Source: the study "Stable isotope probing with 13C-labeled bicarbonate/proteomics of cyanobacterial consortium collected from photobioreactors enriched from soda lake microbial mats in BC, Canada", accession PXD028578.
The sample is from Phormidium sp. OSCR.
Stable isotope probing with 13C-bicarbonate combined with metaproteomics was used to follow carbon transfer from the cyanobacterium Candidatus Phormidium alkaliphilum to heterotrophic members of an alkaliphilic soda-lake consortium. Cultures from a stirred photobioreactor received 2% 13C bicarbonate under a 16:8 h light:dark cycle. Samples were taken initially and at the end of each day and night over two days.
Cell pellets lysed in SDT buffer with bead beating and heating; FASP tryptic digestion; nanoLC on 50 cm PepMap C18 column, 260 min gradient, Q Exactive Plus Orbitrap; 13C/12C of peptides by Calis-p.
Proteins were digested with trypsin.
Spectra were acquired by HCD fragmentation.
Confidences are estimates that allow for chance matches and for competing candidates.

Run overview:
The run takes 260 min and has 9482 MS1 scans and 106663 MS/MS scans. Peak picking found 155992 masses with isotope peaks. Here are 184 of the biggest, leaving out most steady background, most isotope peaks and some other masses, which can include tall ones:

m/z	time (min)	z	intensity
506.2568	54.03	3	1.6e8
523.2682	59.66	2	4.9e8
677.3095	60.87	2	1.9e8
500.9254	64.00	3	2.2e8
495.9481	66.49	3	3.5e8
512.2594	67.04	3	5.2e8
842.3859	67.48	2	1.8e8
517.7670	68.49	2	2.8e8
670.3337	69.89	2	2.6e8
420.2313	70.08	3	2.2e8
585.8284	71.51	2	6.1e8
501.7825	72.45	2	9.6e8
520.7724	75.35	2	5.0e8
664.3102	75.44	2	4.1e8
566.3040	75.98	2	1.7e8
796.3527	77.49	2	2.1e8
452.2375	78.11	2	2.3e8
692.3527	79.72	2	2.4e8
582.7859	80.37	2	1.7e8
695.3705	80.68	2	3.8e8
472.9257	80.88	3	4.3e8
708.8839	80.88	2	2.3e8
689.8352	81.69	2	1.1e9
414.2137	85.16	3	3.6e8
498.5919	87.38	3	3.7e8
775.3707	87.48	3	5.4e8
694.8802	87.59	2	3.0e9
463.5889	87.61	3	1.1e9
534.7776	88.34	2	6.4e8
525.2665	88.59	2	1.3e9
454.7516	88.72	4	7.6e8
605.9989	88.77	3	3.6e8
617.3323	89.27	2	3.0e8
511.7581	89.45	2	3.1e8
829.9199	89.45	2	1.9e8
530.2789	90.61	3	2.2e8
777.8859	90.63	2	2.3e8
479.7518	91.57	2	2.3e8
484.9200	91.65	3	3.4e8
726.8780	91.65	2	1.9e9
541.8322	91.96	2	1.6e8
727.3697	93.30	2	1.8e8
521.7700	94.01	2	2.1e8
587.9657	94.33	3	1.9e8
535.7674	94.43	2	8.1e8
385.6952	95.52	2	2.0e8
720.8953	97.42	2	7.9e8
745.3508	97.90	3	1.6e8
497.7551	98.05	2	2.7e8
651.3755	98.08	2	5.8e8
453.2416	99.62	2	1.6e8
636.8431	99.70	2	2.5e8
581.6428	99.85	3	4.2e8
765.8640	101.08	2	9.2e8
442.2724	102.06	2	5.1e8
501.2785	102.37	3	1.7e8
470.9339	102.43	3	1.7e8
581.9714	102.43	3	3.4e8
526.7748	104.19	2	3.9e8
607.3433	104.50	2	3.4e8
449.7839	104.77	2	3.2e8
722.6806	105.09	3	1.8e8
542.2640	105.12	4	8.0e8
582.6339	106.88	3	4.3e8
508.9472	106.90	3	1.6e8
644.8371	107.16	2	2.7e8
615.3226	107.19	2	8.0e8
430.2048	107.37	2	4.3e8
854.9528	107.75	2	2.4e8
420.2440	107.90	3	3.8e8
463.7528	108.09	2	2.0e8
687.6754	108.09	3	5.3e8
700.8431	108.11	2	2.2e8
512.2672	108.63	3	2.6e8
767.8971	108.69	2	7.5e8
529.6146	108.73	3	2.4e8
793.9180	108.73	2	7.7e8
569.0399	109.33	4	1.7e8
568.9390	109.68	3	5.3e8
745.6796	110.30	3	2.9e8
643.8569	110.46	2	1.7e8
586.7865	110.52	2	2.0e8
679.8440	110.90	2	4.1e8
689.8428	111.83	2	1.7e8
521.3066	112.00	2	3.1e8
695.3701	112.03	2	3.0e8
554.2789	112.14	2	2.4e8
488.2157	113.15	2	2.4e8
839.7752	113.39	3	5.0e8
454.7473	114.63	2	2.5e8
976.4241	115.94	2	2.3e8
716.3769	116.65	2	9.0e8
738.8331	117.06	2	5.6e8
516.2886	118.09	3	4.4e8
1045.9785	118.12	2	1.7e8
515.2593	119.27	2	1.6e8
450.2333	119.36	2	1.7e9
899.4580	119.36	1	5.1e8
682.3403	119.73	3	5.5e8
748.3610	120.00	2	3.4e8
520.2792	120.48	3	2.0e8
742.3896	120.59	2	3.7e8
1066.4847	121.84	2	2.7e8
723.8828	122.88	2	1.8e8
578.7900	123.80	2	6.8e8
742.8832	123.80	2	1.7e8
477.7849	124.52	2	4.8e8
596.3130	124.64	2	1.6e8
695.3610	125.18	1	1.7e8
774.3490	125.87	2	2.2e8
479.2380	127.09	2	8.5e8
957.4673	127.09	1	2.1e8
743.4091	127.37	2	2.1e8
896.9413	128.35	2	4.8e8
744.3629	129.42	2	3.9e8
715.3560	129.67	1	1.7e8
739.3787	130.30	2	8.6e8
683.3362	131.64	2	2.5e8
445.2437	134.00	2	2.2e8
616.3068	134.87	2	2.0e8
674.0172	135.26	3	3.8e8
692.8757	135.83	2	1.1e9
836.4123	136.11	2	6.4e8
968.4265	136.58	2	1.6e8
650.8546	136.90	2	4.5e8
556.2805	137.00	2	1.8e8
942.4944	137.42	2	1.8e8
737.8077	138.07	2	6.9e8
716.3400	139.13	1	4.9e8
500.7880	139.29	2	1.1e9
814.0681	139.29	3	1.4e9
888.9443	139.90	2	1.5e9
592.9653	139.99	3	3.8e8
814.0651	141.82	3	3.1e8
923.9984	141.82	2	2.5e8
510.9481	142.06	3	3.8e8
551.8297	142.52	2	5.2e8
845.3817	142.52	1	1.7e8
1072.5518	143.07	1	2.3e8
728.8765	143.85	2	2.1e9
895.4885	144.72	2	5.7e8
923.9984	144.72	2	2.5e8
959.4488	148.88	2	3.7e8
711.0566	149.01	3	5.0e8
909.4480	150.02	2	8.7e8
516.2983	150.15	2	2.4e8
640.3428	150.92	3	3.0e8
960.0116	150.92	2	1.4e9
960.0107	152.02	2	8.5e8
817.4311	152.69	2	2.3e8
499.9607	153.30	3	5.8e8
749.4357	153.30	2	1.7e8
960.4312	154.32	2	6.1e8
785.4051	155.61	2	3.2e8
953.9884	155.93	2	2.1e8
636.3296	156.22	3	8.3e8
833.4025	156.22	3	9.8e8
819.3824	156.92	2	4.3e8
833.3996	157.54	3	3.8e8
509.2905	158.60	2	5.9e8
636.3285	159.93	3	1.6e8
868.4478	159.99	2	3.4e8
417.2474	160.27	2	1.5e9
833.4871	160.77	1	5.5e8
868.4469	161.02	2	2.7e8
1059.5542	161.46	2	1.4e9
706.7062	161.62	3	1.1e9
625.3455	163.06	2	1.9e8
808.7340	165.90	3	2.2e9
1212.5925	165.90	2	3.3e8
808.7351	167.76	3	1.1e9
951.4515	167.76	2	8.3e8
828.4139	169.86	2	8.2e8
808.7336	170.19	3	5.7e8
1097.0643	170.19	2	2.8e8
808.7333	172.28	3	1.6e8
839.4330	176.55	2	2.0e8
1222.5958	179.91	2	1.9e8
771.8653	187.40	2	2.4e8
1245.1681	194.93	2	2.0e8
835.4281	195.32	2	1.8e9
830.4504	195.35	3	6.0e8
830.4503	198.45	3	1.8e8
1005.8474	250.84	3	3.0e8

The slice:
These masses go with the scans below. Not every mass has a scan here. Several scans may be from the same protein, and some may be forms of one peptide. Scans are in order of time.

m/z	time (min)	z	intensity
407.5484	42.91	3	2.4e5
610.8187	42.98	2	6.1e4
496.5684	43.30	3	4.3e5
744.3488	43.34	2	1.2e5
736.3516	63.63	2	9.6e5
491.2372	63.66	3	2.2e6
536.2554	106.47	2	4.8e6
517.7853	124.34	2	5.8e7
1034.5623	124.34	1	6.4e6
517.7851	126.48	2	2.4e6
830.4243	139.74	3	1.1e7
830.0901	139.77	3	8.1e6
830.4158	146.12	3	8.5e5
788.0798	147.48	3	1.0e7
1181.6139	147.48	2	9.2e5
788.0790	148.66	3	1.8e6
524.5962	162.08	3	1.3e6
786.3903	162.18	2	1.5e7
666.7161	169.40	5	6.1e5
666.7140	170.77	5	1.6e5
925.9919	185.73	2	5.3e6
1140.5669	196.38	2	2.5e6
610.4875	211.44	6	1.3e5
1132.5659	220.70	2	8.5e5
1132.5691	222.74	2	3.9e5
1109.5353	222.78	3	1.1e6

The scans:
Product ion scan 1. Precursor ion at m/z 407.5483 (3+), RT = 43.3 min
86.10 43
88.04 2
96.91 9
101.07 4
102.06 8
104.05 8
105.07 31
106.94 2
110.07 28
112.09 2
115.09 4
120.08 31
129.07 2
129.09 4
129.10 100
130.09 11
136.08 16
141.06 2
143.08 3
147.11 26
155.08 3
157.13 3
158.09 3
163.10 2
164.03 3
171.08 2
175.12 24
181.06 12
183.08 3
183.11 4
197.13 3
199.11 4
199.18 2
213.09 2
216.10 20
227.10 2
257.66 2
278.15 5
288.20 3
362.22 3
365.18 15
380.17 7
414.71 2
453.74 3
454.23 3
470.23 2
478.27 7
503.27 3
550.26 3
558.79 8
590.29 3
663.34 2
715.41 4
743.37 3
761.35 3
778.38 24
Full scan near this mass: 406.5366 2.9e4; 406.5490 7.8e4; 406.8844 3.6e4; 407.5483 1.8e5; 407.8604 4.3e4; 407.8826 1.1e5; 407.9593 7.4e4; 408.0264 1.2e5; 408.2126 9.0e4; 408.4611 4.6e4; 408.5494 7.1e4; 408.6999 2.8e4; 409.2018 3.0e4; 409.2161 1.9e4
Ion assignments: 147.11 y1 +K | 278.15 y2 +M | 365.18 y3 +S | 478.27 y4 +I | 778.38 y7 +NGE | 453.74 y8++ +K | 503.27 y9++ +V | 216.10 b2 +SQ | 743.37 b7 | 129.10 y1-H2O | 130.09 y1-NH3 | 761.35 y7-NH3 | 558.79 y10-NH3++ | 86.10 immonium L/I | 101.07 immonium Q | 102.06 immonium E | 104.05 immonium M
Proposed peptides:
- SQVKNGEISMK | almost certain, 99%

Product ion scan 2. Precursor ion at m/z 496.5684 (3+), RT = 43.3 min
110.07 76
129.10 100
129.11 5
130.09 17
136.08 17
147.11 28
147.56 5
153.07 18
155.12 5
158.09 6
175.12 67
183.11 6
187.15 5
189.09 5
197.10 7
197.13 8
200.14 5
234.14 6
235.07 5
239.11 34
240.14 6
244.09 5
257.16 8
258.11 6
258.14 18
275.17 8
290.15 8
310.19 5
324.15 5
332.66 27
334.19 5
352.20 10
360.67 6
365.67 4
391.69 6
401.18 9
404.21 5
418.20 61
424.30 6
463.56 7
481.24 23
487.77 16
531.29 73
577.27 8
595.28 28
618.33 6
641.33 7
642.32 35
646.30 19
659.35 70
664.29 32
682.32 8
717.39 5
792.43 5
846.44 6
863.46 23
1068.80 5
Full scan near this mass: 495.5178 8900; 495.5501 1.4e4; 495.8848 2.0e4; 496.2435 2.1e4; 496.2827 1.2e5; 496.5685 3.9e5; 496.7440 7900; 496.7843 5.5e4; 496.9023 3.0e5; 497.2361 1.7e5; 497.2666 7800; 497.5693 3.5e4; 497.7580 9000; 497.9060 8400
Ion assignments: 175.12 y1 +R | 290.15 y2 +D | 418.20 y3 +Q | 531.29 y4 +L | 659.35 y5 +Q | 239.11 b2 +HT | 352.20 b3 +I | 481.24 b4 +E | 595.28 b5 +N | 682.32 b6 +S | 158.09 y1-NH3 | 401.18 y3-NH3 | 641.33 y5-H2O | 642.32 y5-NH3 | 334.19 b3-H2O | 577.27 b5-H2O | 332.66 b6-H2O++ | 235.07 int. SM[Oxidation] | 244.09 int. EN | 110.07 immonium H | 129.11 immonium R
Proposed peptides:
- HTIENSM[Oxidation]QLQDR | almost certain, 99%

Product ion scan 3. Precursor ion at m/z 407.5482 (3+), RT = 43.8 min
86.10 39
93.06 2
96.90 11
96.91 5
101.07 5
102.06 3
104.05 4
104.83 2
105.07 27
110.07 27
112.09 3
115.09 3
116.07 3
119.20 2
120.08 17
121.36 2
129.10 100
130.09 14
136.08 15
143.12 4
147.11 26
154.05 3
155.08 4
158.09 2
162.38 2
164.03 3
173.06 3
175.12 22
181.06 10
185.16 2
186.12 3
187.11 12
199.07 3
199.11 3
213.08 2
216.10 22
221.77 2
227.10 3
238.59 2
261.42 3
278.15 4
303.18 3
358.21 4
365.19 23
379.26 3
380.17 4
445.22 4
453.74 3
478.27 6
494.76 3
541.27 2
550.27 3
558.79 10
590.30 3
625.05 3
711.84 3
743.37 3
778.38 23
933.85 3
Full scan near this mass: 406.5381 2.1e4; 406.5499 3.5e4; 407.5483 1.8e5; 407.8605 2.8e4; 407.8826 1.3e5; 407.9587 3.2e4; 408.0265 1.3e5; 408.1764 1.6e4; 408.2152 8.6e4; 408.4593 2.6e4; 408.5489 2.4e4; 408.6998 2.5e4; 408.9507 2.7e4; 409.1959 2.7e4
The same precursor as scan 1. Shared peaks include scan 1's b2, b7, y1, y2, y3, y4, y7 and y8++.
Ion assignments: 147.11 y1 +K | 278.15 y2 +M | 365.19 y3 +S | 478.27 y4 +I | 778.38 y7 +NGE | 453.74 y8++ +K | 216.10 b2 +SQ | 743.37 b7 | 129.10 y1-H2O | 130.09 y1-NH3 | 445.22 y8-NH3++ | 494.76 y9-NH3++ | 558.79 y10-NH3++ | 199.07 b2-NH3 | 86.10 immonium L/I | 101.07 immonium Q | 102.06 immonium E | 104.05 immonium M
Proposed peptides:
- SQVKNGEISMK | almost certain, 99%

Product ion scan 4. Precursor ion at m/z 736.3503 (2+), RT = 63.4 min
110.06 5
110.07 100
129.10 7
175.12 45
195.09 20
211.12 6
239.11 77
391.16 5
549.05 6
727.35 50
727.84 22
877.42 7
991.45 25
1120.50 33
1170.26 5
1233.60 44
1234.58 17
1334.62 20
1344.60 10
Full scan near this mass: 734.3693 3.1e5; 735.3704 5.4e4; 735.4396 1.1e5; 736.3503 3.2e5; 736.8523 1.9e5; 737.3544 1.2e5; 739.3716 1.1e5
Ion assignments: 175.12 y1 +R | 877.42 y7 | 1120.50 y9 +EN | 1233.60 y10 +I | 239.11 b2 +HT | 211.12 a2 | 727.35 precursor-H2O++ | 727.84 precursor-NH3++ | 110.07 immonium H
Proposed peptides:
- HTIENSMQLQDR | almost certain, 99%

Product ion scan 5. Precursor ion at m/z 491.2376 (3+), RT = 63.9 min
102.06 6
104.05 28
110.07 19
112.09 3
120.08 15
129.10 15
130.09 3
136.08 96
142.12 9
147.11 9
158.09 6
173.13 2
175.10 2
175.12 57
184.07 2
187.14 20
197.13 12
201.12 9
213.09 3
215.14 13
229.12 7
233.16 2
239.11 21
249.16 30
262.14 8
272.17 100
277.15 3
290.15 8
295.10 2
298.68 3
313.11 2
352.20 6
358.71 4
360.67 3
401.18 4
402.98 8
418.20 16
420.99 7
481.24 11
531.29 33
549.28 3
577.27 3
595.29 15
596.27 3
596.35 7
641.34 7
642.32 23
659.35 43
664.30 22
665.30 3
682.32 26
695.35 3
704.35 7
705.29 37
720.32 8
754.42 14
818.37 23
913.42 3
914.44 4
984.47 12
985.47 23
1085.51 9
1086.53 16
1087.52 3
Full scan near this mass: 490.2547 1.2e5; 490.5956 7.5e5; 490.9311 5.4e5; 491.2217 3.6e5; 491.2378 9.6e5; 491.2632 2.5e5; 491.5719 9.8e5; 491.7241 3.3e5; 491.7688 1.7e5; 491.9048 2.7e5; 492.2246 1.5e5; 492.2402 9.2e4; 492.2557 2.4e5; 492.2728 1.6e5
Compared with scan 2, the neutral mass is about 15.99 Da lighter. Shared peaks include that scan's b4, b5, b6, y1, y2, y3, y4 and y5.
Ion assignments: 175.12 y1 +R | 290.15 y2 +D | 418.20 y3 +Q | 531.29 y4 +L | 659.35 y5 +Q | 239.11 b2 +HT | 352.20 b3 +I | 481.24 b4 +E | 595.29 b5 +N | 682.32 b6 +S | 158.09 y1-NH3 | 401.18 y3-NH3 | 641.34 y5-H2O | 642.32 y5-NH3 | 577.27 b5-H2O | 664.30 b6-H2O | 102.06 immonium E | 104.05 immonium M | 110.07 immonium H | 112.09 immonium R-NH3
Proposed peptides:
- HTIENSMQLQDR | almost certain, 99%

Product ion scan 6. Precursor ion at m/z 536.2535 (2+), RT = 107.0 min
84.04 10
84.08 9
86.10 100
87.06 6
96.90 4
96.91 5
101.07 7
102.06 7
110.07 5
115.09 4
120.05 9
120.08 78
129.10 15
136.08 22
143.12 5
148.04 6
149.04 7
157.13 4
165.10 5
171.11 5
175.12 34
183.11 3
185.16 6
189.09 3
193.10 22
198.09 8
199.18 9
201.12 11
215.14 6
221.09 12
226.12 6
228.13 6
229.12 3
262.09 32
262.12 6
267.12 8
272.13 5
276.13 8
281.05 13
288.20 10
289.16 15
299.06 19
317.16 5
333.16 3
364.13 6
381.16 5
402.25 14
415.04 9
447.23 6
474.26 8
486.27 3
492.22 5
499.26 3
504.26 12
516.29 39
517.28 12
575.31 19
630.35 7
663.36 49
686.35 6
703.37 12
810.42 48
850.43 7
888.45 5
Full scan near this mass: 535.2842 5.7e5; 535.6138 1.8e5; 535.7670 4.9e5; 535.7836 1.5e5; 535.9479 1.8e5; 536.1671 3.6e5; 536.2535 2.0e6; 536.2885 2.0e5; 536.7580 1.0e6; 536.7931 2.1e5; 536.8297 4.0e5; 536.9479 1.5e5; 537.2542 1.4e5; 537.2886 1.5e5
Ion assignments: none made
Proposed peptides: no confident match

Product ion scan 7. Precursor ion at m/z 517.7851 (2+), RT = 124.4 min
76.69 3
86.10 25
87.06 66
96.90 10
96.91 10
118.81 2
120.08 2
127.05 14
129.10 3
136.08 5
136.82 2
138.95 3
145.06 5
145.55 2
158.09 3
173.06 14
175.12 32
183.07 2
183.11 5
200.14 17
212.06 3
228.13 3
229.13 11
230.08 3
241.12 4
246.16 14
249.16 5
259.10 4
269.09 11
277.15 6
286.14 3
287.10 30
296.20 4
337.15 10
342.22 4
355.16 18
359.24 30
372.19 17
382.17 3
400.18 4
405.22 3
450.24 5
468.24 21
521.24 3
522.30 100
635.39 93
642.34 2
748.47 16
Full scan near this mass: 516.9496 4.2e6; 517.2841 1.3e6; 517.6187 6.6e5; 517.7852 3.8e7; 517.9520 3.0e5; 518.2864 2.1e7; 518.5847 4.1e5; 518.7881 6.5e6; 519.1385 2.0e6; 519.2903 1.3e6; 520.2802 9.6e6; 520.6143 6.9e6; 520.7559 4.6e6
Ion assignments: 175.12 y1 +R | 246.16 y2 +A | 359.24 y3 +L | 522.30 y4 +Y | 635.39 y5 +L | 748.47 y6 +L | 173.06 b2 +GD | 287.10 b3 +N | 400.18 b4 +L | 158.09 y1-NH3 | 229.13 y2-NH3 | 342.22 y3-NH3 | 269.09 b3-H2O | 382.17 b4-H2O | 145.06 a2 | 259.10 a3 | 372.19 a4 | 200.14 int. NL-CO | 228.13 int. NL | 230.08 int. DN | 249.16 int. LY-CO | 277.15 int. LY | 86.10 immonium L/I | 87.06 immonium N | 136.08 immonium Y
Proposed peptides:
- GDNLLYLAR | almost certain, 99%

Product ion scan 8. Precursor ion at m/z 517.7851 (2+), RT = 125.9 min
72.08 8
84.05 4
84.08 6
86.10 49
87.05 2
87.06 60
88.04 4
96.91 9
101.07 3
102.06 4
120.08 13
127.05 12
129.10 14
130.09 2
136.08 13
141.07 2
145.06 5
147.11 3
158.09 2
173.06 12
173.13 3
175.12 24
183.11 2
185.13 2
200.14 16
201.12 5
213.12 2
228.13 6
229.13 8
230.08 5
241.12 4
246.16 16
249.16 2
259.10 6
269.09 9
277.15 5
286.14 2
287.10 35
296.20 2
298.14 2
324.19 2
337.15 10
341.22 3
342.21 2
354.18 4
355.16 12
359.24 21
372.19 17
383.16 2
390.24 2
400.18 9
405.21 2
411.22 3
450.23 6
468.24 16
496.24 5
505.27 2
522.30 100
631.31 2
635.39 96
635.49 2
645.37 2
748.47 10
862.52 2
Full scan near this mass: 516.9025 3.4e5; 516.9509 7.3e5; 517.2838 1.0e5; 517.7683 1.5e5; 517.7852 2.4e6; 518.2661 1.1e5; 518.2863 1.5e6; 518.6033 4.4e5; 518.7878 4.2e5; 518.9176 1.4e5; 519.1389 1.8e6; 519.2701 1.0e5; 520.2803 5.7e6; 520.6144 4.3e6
Same precursor as scan 7, but 2 min later. Recurring here: scan 7's b3, b4, y1, y2, y3, y4, y5 and y6.
Ion assignments: 175.12 y1 +R | 246.16 y2 +A | 359.24 y3 +L | 522.30 y4 +Y | 635.39 y5 +L | 748.47 y6 +L | 862.52 y7 +N | 173.06 b2 +GD | 287.10 b3 +N | 400.18 b4 +L | 158.09 y1-NH3 | 229.13 y2-NH3 | 342.21 y3-NH3 | 505.27 y4-NH3 | 269.09 b3-H2O | 383.16 b4-NH3 | 496.24 b5-NH3 | 145.06 a2 | 259.10 a3 | 372.19 a4 | 185.13 int. LA | 200.14 int. NL-CO | 228.13 int. NL | 230.08 int. DN | 249.16 int. LY-CO | 277.15 int. LY | 341.22 int. NLL | 390.24 int. LLY | 86.10 immonium L/I | 87.06 immonium N | 88.04 immonium D | 136.08 immonium Y
Proposed peptides:
- GDNLLYLAR | almost certain, 99%

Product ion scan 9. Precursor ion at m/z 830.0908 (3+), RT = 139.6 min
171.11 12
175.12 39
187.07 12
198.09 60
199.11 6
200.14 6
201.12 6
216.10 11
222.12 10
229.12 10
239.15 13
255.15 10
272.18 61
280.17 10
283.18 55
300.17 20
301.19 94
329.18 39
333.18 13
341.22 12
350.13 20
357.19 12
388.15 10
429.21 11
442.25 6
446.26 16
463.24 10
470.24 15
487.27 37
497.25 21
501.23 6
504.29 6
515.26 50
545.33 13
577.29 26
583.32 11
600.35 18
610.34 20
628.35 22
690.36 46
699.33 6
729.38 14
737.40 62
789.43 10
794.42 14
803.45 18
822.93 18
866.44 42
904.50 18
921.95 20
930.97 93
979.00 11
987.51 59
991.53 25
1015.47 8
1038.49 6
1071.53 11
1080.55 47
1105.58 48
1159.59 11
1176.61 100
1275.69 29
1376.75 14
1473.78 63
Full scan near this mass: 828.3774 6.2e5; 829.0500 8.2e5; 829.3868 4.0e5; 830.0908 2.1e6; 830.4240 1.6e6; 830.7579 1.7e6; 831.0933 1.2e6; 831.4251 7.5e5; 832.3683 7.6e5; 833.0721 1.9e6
Ion assignments: 175.12 y1 +R | 463.24 y3 +C[Carbamidomethyl]K | 577.29 y4 +N | 803.45 y6 +LL | 904.50 y7 +T | 991.53 y8 +S | 1105.58 y9 +N | 1176.61 y10 +A | 1275.69 y11 +V | 1473.78 y13 +PT | 737.40 y13++ | 794.42 y14++ +N | 822.93 y15++ +G | 866.44 y16++ +S | 930.97 y17++ +E | 987.51 y18++ +I | 1080.55 y19++ +W | 216.10 b3 +GTG | 329.18 b4 +I | 515.26 b5 +W | 487.27 y8-H2O++ | 1159.59 y10-NH3 | 921.95 y17-H2O++ | 979.00 y18-NH3++ | 1071.53 y19-H2O++ | 198.09 b3-H2O | 497.25 b5-H2O | 610.34 b6-H2O | 301.19 a4 | 171.11 int. GI | 199.11 int. PT | 201.12 int. TV | 272.18 int. IW-CO | 300.17 int. IW | 341.22 int. LLN | 357.19 int. GIW | 388.15 int. ESGN | 429.21 int. WIE
Proposed peptides:
- GTGIWIESGNPTVANSTLLNC[Carbamidomethyl]KR | almost certain, 99%

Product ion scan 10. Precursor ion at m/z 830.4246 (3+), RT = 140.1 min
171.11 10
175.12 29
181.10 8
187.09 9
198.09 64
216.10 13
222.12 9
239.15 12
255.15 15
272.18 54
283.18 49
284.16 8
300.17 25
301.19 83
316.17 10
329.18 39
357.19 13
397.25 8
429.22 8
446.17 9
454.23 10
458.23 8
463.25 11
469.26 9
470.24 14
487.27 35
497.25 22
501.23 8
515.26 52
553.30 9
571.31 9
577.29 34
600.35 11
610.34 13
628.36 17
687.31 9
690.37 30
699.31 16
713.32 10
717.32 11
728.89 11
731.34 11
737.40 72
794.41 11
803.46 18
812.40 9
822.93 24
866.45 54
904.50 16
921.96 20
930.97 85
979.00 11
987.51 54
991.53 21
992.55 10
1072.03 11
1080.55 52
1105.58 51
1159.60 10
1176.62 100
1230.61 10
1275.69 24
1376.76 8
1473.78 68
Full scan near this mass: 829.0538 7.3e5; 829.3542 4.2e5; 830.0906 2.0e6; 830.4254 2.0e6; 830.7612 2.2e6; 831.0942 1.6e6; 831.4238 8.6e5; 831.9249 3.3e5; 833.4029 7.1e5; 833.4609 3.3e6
Ion assignments: 175.12 y1 +R | 463.25 y3 +C[Carbamidomethyl]K | 577.29 y4 +N | 690.37 y5 +L | 803.46 y6 +L | 904.50 y7 +T | 991.53 y8 +S | 1105.58 y9 +N | 1176.62 y10 +A | 1275.69 y11 +V | 1473.78 y13 +PT | 737.40 y13++ | 794.41 y14++ +N | 822.93 y15++ +G | 866.45 y16++ +S | 930.97 y17++ +E | 987.51 y18++ +I | 1080.55 y19++ +W | 216.10 b3 +GTG | 329.18 b4 +I | 515.26 b5 +W | 487.27 y8-H2O++ | 728.89 y13-NH3++ | 921.96 y17-H2O++ | 979.00 y18-NH3++ | 1072.03 y19-NH3++ | 198.09 b3-H2O | 497.25 b5-H2O | 301.19 a4 | 171.11 int. GI | 272.18 int. IW-CO | 300.17 int. IW | 357.19 int. GIW | 429.22 int. WIE
Proposed peptides:
- GTGIWIESGNPTVANSTLLNC[Carbamidomethyl]KR isolated at M+1 | almost certain, 99%

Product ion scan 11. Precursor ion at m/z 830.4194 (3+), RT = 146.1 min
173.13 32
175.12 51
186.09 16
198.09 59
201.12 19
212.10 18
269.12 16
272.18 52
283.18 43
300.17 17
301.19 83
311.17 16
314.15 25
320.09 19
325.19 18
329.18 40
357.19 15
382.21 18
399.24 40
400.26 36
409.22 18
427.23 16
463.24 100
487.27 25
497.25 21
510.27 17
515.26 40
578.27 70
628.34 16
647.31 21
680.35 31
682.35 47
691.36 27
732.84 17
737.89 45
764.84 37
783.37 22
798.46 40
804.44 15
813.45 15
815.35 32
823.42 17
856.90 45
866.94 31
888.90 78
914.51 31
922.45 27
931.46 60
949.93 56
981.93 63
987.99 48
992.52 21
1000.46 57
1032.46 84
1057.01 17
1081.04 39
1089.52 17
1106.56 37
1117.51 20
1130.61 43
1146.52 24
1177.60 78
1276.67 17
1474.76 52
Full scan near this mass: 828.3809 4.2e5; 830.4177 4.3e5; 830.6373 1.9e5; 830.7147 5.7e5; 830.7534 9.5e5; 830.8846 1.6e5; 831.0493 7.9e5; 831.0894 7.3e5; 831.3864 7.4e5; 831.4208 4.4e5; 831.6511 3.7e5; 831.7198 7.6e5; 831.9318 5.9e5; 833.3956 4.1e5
Relative to scan 9, this peptide measures about 0.99 Da heavier. Shared peaks include that scan's b4, b5, y1 and y3. Moved by the same mass: scan 9's y4 to 578.27, y6 to 804.44, y8 to 992.52, y9 to 1106.56, y10 to 1177.60.
Ion assignments: 175.12 y1 +R | 463.24 y3 +C[Carbamidomethyl]K | 578.27 y4 +N[Deamidated] | 691.36 y5 +L | 804.44 y6 +L | 992.52 y8 +ST | 1106.56 y9 +N | 1177.60 y10 +A | 1276.67 y11 +V | 1474.76 y13 +PT | 737.89 y13++ | 823.42 y15++ +GN | 866.94 y16++ +S | 931.46 y17++ +E | 987.99 y18++ +I | 1081.04 y19++ +W | 329.18 b4 | 515.26 b5 +W | 628.34 b6 +I | 680.35 y12-H2O++ | 922.45 y17-H2O++ | 198.09 b3-H2O | 311.17 b4-H2O | 497.25 b5-H2O | 301.19 a4 | 487.27 a5 | 173.13 int. TV-CO | 186.09 int. AN | 201.12 int. TV | 212.10 int. NP | 269.12 int. GNP | 272.18 int. IW-CO | 300.17 int. IW
Proposed peptides:
- GTGIWIESGNPTVANSTLLN[Deamidated]C[Carbamidomethyl]KR | almost certain, 99%

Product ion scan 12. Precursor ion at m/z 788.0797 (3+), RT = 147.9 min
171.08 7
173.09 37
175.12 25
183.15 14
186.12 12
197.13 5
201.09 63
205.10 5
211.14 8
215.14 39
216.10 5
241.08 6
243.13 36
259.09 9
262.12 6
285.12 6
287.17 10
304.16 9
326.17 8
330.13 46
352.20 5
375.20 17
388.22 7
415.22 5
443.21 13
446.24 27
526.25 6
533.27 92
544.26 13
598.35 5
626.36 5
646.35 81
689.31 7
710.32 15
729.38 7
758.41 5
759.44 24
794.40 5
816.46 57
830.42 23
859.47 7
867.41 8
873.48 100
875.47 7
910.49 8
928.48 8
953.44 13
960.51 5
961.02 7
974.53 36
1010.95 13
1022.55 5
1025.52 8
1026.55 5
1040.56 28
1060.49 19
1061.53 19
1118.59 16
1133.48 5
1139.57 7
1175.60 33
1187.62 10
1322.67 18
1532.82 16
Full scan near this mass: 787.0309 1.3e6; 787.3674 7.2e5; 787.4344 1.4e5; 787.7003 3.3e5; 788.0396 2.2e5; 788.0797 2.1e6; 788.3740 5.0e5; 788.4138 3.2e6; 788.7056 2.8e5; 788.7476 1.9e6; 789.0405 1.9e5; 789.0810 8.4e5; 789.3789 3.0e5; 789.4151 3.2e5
Ion assignments: 175.12 y1 +R | 304.16 y2 +E | 375.20 y3 +A | 446.24 y4 +A | 533.27 y5 +S | 646.35 y6 +L | 759.44 y7 +L | 816.46 y8 +G | 873.48 y9 +G | 974.53 y10 +T | 1118.59 y12 +GS | 1175.60 y13 +G | 1322.67 y14 +F | 1532.82 y16 +PI | 960.51 y20++ | 201.09 b2 +AE | 330.13 b3 +E | 443.21 b4 +L | 544.26 b5 +T | 729.38 b7 +GK | 830.42 b8 +T | 1040.56 b10 +PI | 526.25 b5-H2O | 1022.55 b10-H2O | 173.09 a2 | 415.22 a4 | 183.15 int. PI-CO | 186.12 int. GK | 197.13 int. LT-H2O | 205.10 int. FG | 211.14 int. PI | 215.14 int. LT | 216.10 int. TGG | 241.08 int. EE-H2O | 243.13 int. EL | 259.09 int. EE | 262.12 int. FGG | 287.17 int. TGK | 388.22 int. TGKT | 961.02 y20++ M+1
Proposed peptides:
- AEELTGKTPIFGGSTGGLLSAAER | almost certain, 99%

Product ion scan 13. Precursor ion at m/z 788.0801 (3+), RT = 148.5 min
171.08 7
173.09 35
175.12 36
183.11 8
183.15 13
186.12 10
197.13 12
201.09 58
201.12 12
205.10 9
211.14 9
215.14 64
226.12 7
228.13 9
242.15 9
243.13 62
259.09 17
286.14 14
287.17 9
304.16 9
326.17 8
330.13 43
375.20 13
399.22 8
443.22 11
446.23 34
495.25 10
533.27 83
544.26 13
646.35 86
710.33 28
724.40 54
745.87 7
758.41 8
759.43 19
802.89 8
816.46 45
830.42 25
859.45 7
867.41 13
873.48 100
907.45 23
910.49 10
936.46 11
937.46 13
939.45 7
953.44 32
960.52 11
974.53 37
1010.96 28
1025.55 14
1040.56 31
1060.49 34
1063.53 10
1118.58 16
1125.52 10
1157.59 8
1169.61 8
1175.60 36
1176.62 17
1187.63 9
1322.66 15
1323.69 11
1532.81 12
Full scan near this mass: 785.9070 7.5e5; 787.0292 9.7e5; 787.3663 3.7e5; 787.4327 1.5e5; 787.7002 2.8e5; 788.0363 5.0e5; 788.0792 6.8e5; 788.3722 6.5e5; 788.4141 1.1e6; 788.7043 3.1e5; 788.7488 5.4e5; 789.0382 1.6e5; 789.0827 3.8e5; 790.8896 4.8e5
Same precursor as scan 12. Shared peaks include that scan's y7, y8, y9, y10, y12, y13, y16 and y20++.
Ion assignments: 175.12 y1 +R | 304.16 y2 +E | 375.20 y3 +A | 446.23 y4 +A | 533.27 y5 +S | 646.35 y6 +L | 759.43 y7 +L | 816.46 y8 +G | 873.48 y9 +G | 974.53 y10 +T | 1118.58 y12 +GS | 1175.60 y13 +G | 1532.81 y16 +PIF | 960.52 y20++ | 201.09 b2 +AE | 330.13 b3 +E | 443.22 b4 +L | 544.26 b5 +T | 830.42 b8 +GKT | 1040.56 b10 +PI | 1187.63 b11 +F | 1157.59 y13-H2O | 1169.61 b11-H2O | 173.09 a2 | 183.11 int. LS-H2O | 183.15 int. PI-CO | 186.12 int. GK | 197.13 int. LT-H2O | 201.12 int. LS | 205.10 int. FG | 211.14 int. PI | 215.14 int. LT | 228.13 int. GGL | 243.13 int. EL | 259.09 int. EE | 287.17 int. TGK
Proposed peptides:
- AEELTGKTPIFGGSTGGLLSAAER | almost certain, 99%

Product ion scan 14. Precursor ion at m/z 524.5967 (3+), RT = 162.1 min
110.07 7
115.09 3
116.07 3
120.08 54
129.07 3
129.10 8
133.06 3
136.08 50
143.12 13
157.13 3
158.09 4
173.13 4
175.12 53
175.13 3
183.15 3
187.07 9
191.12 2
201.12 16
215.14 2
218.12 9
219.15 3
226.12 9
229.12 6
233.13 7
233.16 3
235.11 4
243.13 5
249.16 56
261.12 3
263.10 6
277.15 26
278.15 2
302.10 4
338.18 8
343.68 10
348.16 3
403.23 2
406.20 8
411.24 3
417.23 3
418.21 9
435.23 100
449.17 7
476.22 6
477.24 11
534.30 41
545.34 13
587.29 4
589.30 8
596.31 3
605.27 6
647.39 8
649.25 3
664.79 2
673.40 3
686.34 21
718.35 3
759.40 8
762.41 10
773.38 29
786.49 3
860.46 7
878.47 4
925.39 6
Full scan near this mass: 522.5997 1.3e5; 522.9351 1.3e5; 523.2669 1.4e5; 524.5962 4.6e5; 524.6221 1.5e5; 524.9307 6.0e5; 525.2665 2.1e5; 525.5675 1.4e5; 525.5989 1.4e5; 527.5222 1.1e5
Ion assignments: 175.12 y1 +R | 338.18 y2 +Y | 435.23 y3 +P | 218.12 y3++ | 534.30 y4 +V | 647.39 y5 +I | 762.41 y6 +D | 277.15 b2 +YI | 406.20 b3 +E | 477.24 b4 +A | 925.39 b8 | 158.09 y1-NH3 | 418.21 y3-NH3 | 249.16 a2 | 187.07 int. GE | 201.12 int. DI-CO | 215.14 int. IE-CO | 229.12 int. DI | 233.13 int. PY-CO | 243.13 int. IE | 261.12 int. PY | 302.10 int. GED | 449.17 int. FGED | 120.08 immonium F | 136.08 immonium Y
Proposed peptides:
- YIEAFGEDIVPYR | almost certain, 99%

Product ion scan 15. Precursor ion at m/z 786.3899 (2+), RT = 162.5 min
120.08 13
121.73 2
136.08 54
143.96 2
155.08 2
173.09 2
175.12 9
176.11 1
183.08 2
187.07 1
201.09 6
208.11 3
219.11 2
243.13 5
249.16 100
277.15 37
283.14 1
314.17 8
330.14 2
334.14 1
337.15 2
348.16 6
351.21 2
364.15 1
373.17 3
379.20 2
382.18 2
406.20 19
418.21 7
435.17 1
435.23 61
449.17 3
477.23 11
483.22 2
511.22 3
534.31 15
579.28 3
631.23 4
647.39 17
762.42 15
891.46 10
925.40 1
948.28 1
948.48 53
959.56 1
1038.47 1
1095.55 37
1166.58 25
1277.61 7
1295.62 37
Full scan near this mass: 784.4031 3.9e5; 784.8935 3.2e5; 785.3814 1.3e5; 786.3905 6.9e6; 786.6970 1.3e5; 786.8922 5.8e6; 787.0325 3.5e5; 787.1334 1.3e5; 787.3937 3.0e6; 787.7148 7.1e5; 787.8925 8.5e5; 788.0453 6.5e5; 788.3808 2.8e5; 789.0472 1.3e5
The same neutral mass as scan 14, at another charge and at about the same time. Recurring here: that scan's b3, b4, b8, y1, y3, y4, y5 and y6.
Ion assignments: 175.12 y1 +R | 435.23 y3 +PY | 534.31 y4 +V | 647.39 y5 +I | 762.42 y6 +D | 891.46 y7 +E | 948.48 y8 +G | 1095.55 y9 +F | 1166.58 y10 +A | 1295.62 y11 +E | 277.15 b2 +YI | 406.20 b3 +E | 477.23 b4 +A | 925.40 b8 | 1038.47 b9 +I | 418.21 y3-NH3 | 1277.61 y11-H2O | 249.16 a2 | 173.09 int. EA-CO | 183.08 int. EA-H2O | 187.07 int. GE | 201.09 int. EA | 219.11 int. AF | 243.13 int. IE | 314.17 int. IEA | 330.14 int. EAF-H2O | 334.14 int. FGE | 348.16 int. EAF | 449.17 int. FGED | 120.08 immonium F | 136.08 immonium Y
Proposed peptides:
- YIEAFGEDIVPYR | almost certain, 99%

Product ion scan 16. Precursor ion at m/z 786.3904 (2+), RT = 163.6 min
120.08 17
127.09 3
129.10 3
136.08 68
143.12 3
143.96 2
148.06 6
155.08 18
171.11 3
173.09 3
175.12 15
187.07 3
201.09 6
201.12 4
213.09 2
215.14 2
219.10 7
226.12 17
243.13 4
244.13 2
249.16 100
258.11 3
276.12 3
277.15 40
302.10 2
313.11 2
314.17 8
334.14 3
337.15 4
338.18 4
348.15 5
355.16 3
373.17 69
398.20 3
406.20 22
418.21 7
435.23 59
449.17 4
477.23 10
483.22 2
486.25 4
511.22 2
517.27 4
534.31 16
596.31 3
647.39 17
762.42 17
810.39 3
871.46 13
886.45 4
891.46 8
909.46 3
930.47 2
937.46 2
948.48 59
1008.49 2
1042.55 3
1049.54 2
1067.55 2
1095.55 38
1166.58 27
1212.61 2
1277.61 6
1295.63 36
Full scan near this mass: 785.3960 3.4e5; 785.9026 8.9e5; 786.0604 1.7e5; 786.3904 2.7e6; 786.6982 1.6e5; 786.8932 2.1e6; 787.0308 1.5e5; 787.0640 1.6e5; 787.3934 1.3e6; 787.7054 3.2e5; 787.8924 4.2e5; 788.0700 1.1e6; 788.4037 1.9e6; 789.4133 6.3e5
The same precursor as scan 15. The peaks in common include scan 15's y4, y5, y6, y7, y8, y9, y10 and y11.
Ion assignments: 175.12 y1 +R | 338.18 y2 +Y | 435.23 y3 +P | 534.31 y4 +V | 647.39 y5 +I | 762.42 y6 +D | 891.46 y7 +E | 948.48 y8 +G | 1095.55 y9 +F | 1166.58 y10 +A | 1295.63 y11 +E | 277.15 b2 +YI | 406.20 b3 +E | 477.23 b4 +A | 418.21 y3-NH3 | 517.27 y4-NH3 | 930.47 y8-H2O | 1277.61 y11-H2O | 249.16 a2 | 173.09 int. EA-CO | 187.07 int. GE | 201.09 int. EA | 215.14 int. IE-CO | 243.13 int. IE | 302.10 int. GED | 314.17 int. IEA | 334.14 int. FGE | 348.15 int. EAF | 449.17 int. FGED | 120.08 immonium F | 136.08 immonium Y
Proposed peptides:
- YIEAFGEDIVPYR | almost certain, 99%

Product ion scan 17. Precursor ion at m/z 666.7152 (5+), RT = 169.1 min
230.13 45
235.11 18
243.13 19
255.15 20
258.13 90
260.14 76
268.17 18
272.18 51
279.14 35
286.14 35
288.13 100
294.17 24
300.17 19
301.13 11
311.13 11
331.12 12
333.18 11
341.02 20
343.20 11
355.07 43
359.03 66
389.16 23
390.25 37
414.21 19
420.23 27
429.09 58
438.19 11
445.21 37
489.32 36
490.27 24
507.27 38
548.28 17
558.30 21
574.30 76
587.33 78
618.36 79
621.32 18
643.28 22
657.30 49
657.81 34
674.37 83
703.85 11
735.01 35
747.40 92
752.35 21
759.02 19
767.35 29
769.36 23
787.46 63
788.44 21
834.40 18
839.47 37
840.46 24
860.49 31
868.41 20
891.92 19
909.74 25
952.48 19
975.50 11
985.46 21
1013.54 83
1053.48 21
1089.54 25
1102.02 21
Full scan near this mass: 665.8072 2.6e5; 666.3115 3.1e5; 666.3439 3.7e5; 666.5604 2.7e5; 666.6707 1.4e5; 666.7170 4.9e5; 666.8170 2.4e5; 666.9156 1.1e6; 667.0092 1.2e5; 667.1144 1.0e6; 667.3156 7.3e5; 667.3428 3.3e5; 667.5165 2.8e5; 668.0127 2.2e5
Ion assignments: 390.25 y3 +SRK | 489.32 y4 +V | 618.36 y5 +E | 747.40 y6 +E | 860.49 y7 +L | 975.50 y8 +D | 1089.54 y9 +N | 834.40 y14++ | 891.92 y15++ +D | 1053.48 y18++ +DAH | 909.74 y23+++ | 752.35 y13-NH3++ | 286.14 b3-H2O | 331.12 int. DSQ | 414.21 int. IWN
Proposed peptides:
- TTTWIWNLHADAHDFDSQTNDLEEVSRK | highly likely, 90%

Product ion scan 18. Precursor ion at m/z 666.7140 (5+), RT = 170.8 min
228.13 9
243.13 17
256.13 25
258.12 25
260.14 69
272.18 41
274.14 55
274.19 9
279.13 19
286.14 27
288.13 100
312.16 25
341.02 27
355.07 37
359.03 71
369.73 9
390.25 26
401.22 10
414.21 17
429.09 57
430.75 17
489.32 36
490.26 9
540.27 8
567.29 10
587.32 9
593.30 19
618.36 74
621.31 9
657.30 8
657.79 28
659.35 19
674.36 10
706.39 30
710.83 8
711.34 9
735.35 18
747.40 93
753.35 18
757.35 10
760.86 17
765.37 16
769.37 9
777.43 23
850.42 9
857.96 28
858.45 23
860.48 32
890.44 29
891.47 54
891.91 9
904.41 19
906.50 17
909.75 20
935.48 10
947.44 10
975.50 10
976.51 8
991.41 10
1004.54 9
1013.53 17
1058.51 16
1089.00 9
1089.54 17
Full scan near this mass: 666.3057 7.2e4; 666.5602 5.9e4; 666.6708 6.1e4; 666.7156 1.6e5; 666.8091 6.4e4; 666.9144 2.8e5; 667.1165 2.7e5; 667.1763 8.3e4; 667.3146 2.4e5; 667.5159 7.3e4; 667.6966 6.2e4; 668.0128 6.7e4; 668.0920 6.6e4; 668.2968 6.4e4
Same precursor as scan 17, but 2 min later. The peaks in common include that scan's y4, y5, y6, y7, y8, y9, y15++ and y23+++.
Ion assignments: 390.25 y3 +SRK | 489.32 y4 +V | 618.36 y5 +E | 747.40 y6 +E | 860.48 y7 +L | 430.75 y7++ | 975.50 y8 +D | 1089.54 y9 +N | 760.86 y13++ | 891.91 y15++ +DF | 1089.00 y19++ | 909.75 y23+++ | 947.44 y24+++ +I | 286.14 b3-H2O | 765.37 b13-H2O++ | 401.22 int. TWI | 414.21 int. IWN
Proposed peptides:
- TTTWIWNLHADAHDFDSQTNDLEEVSRK | highly likely, 90%

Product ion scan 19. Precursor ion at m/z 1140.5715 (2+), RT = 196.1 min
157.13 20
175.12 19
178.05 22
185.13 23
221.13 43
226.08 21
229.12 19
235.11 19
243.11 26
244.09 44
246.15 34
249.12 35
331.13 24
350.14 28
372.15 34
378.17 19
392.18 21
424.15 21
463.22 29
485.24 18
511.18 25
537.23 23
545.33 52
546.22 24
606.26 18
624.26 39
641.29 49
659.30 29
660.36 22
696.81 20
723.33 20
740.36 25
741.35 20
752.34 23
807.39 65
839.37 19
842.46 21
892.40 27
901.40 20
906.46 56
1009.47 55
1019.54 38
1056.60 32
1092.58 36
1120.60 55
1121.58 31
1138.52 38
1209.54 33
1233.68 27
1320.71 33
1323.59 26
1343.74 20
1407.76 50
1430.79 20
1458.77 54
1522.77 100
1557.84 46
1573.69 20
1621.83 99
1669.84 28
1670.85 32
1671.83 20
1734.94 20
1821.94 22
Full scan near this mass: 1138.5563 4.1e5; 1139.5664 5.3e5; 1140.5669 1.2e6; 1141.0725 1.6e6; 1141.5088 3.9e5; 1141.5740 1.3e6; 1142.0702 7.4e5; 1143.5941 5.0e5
Ion assignments: none made
Proposed peptides: not identified

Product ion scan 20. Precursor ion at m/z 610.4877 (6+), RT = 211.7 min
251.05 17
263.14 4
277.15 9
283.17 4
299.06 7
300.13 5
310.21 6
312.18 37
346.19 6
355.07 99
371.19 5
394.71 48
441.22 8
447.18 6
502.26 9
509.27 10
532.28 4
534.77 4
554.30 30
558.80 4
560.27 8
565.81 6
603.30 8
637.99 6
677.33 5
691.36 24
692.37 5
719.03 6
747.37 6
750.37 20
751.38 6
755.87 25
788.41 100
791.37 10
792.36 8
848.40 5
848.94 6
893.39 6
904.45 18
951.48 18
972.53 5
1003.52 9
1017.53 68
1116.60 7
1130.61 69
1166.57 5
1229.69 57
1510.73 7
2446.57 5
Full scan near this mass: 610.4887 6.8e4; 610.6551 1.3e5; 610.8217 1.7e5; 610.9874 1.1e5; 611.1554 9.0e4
Ion assignments: 312.18 y2 +HR | 441.22 y3 +E | 554.30 y4 +L | 691.36 y5 +H | 346.19 y5++ | 788.41 y6 +P | 394.71 y6++ | 951.48 y7 +Y | 1510.73 y12 | 755.87 y12++ | 1017.53 b9 | 509.27 b9++ | 1130.61 b10 +I | 565.81 b10++ | 1229.69 b11 +V | 747.37 y12-NH3++ | 277.15 int. YL | 300.13 int. GGQG | 447.18 int. PFSD | 560.27 int. PFSDI
Proposed peptides:
- LLLDHPNVDIVYLGGQGSAGKPFSDIYPHLEHR | highly likely, 90%

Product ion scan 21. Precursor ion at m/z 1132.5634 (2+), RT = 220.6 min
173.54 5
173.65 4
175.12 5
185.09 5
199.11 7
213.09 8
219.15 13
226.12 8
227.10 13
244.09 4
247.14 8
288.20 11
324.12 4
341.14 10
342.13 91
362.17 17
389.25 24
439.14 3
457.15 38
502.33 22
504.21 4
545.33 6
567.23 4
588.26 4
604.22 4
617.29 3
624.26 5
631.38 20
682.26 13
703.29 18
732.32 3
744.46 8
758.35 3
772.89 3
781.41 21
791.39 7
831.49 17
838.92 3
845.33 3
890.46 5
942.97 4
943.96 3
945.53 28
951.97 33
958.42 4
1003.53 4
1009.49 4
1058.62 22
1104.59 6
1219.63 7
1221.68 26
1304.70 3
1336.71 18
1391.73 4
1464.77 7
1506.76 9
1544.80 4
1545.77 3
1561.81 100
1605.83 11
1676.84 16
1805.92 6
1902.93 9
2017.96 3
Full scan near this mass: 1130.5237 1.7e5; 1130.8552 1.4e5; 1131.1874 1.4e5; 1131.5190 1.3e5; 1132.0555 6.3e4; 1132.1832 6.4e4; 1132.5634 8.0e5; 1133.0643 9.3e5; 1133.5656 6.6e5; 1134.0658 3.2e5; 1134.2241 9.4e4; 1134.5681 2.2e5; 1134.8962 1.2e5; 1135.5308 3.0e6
Ion assignments: none made
Proposed peptides: none found

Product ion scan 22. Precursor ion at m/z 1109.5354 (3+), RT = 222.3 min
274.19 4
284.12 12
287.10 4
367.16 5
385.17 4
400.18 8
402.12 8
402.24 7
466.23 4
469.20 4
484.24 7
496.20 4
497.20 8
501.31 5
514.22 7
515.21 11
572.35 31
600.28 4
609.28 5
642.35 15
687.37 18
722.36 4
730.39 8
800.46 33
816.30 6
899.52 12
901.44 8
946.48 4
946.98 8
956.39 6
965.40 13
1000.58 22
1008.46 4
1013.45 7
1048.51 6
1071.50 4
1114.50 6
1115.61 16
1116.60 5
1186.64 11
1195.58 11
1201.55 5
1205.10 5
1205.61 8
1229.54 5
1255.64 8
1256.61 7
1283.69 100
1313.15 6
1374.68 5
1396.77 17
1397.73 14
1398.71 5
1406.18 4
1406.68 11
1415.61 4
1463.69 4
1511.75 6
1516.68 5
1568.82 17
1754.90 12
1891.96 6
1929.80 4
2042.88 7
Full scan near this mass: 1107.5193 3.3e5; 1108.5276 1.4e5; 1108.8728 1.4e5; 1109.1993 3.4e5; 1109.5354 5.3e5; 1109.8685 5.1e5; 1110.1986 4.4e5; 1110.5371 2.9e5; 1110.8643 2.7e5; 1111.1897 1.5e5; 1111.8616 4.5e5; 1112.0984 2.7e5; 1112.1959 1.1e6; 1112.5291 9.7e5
Ion assignments: none made
Proposed peptides: none found

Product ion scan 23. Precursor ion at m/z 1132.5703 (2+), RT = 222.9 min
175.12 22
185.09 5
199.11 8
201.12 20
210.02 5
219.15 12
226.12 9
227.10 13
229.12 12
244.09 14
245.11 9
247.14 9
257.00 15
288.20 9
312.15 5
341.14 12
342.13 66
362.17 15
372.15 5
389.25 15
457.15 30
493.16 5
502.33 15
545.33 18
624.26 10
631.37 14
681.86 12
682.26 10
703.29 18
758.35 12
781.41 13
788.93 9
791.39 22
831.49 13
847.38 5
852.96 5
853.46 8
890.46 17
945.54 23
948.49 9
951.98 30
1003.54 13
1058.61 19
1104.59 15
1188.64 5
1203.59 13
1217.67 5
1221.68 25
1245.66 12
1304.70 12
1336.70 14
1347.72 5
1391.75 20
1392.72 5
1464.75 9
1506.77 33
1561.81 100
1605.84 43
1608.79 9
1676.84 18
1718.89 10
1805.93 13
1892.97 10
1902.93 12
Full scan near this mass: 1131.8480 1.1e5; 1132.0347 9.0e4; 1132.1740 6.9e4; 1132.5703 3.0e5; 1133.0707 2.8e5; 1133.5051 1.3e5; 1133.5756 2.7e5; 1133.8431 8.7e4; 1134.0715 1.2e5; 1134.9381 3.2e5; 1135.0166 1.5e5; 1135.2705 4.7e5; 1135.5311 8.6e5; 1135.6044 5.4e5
Ion assignments: none made
Proposed peptides: no reliable match

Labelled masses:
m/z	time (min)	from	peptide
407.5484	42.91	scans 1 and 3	SQVKNGEISMK
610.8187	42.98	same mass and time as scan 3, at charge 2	SQVKNGEISMK
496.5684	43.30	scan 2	HTIENSM[Oxidation]QLQDR
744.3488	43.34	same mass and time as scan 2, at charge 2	HTIENSM[Oxidation]QLQDR
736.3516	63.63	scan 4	HTIENSMQLQDR
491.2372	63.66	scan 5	HTIENSMQLQDR
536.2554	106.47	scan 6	unassigned
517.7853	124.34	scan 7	GDNLLYLAR
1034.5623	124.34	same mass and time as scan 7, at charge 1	GDNLLYLAR
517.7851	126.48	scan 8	GDNLLYLAR
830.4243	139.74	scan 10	GTGIWIESGNPTVANSTLLNC[Carbamidomethyl]KR isolated at M+1
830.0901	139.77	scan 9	GTGIWIESGNPTVANSTLLNC[Carbamidomethyl]KR
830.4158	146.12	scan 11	GTGIWIESGNPTVANSTLLN[Deamidated]C[Carbamidomethyl]KR
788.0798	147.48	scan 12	AEELTGKTPIFGGSTGGLLSAAER
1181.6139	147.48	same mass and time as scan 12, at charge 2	AEELTGKTPIFGGSTGGLLSAAER
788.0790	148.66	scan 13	AEELTGKTPIFGGSTGGLLSAAER
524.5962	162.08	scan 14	YIEAFGEDIVPYR
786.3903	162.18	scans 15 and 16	YIEAFGEDIVPYR
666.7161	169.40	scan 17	TTTWIWNLHADAHDFDSQTNDLEEVSRK
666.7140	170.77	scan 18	TTTWIWNLHADAHDFDSQTNDLEEVSRK
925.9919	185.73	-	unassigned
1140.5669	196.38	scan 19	unassigned
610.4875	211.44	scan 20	LLLDHPNVDIVYLGGQGSAGKPFSDIYPHLEHR
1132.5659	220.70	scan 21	unassigned
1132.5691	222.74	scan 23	unassigned
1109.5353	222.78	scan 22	unassigned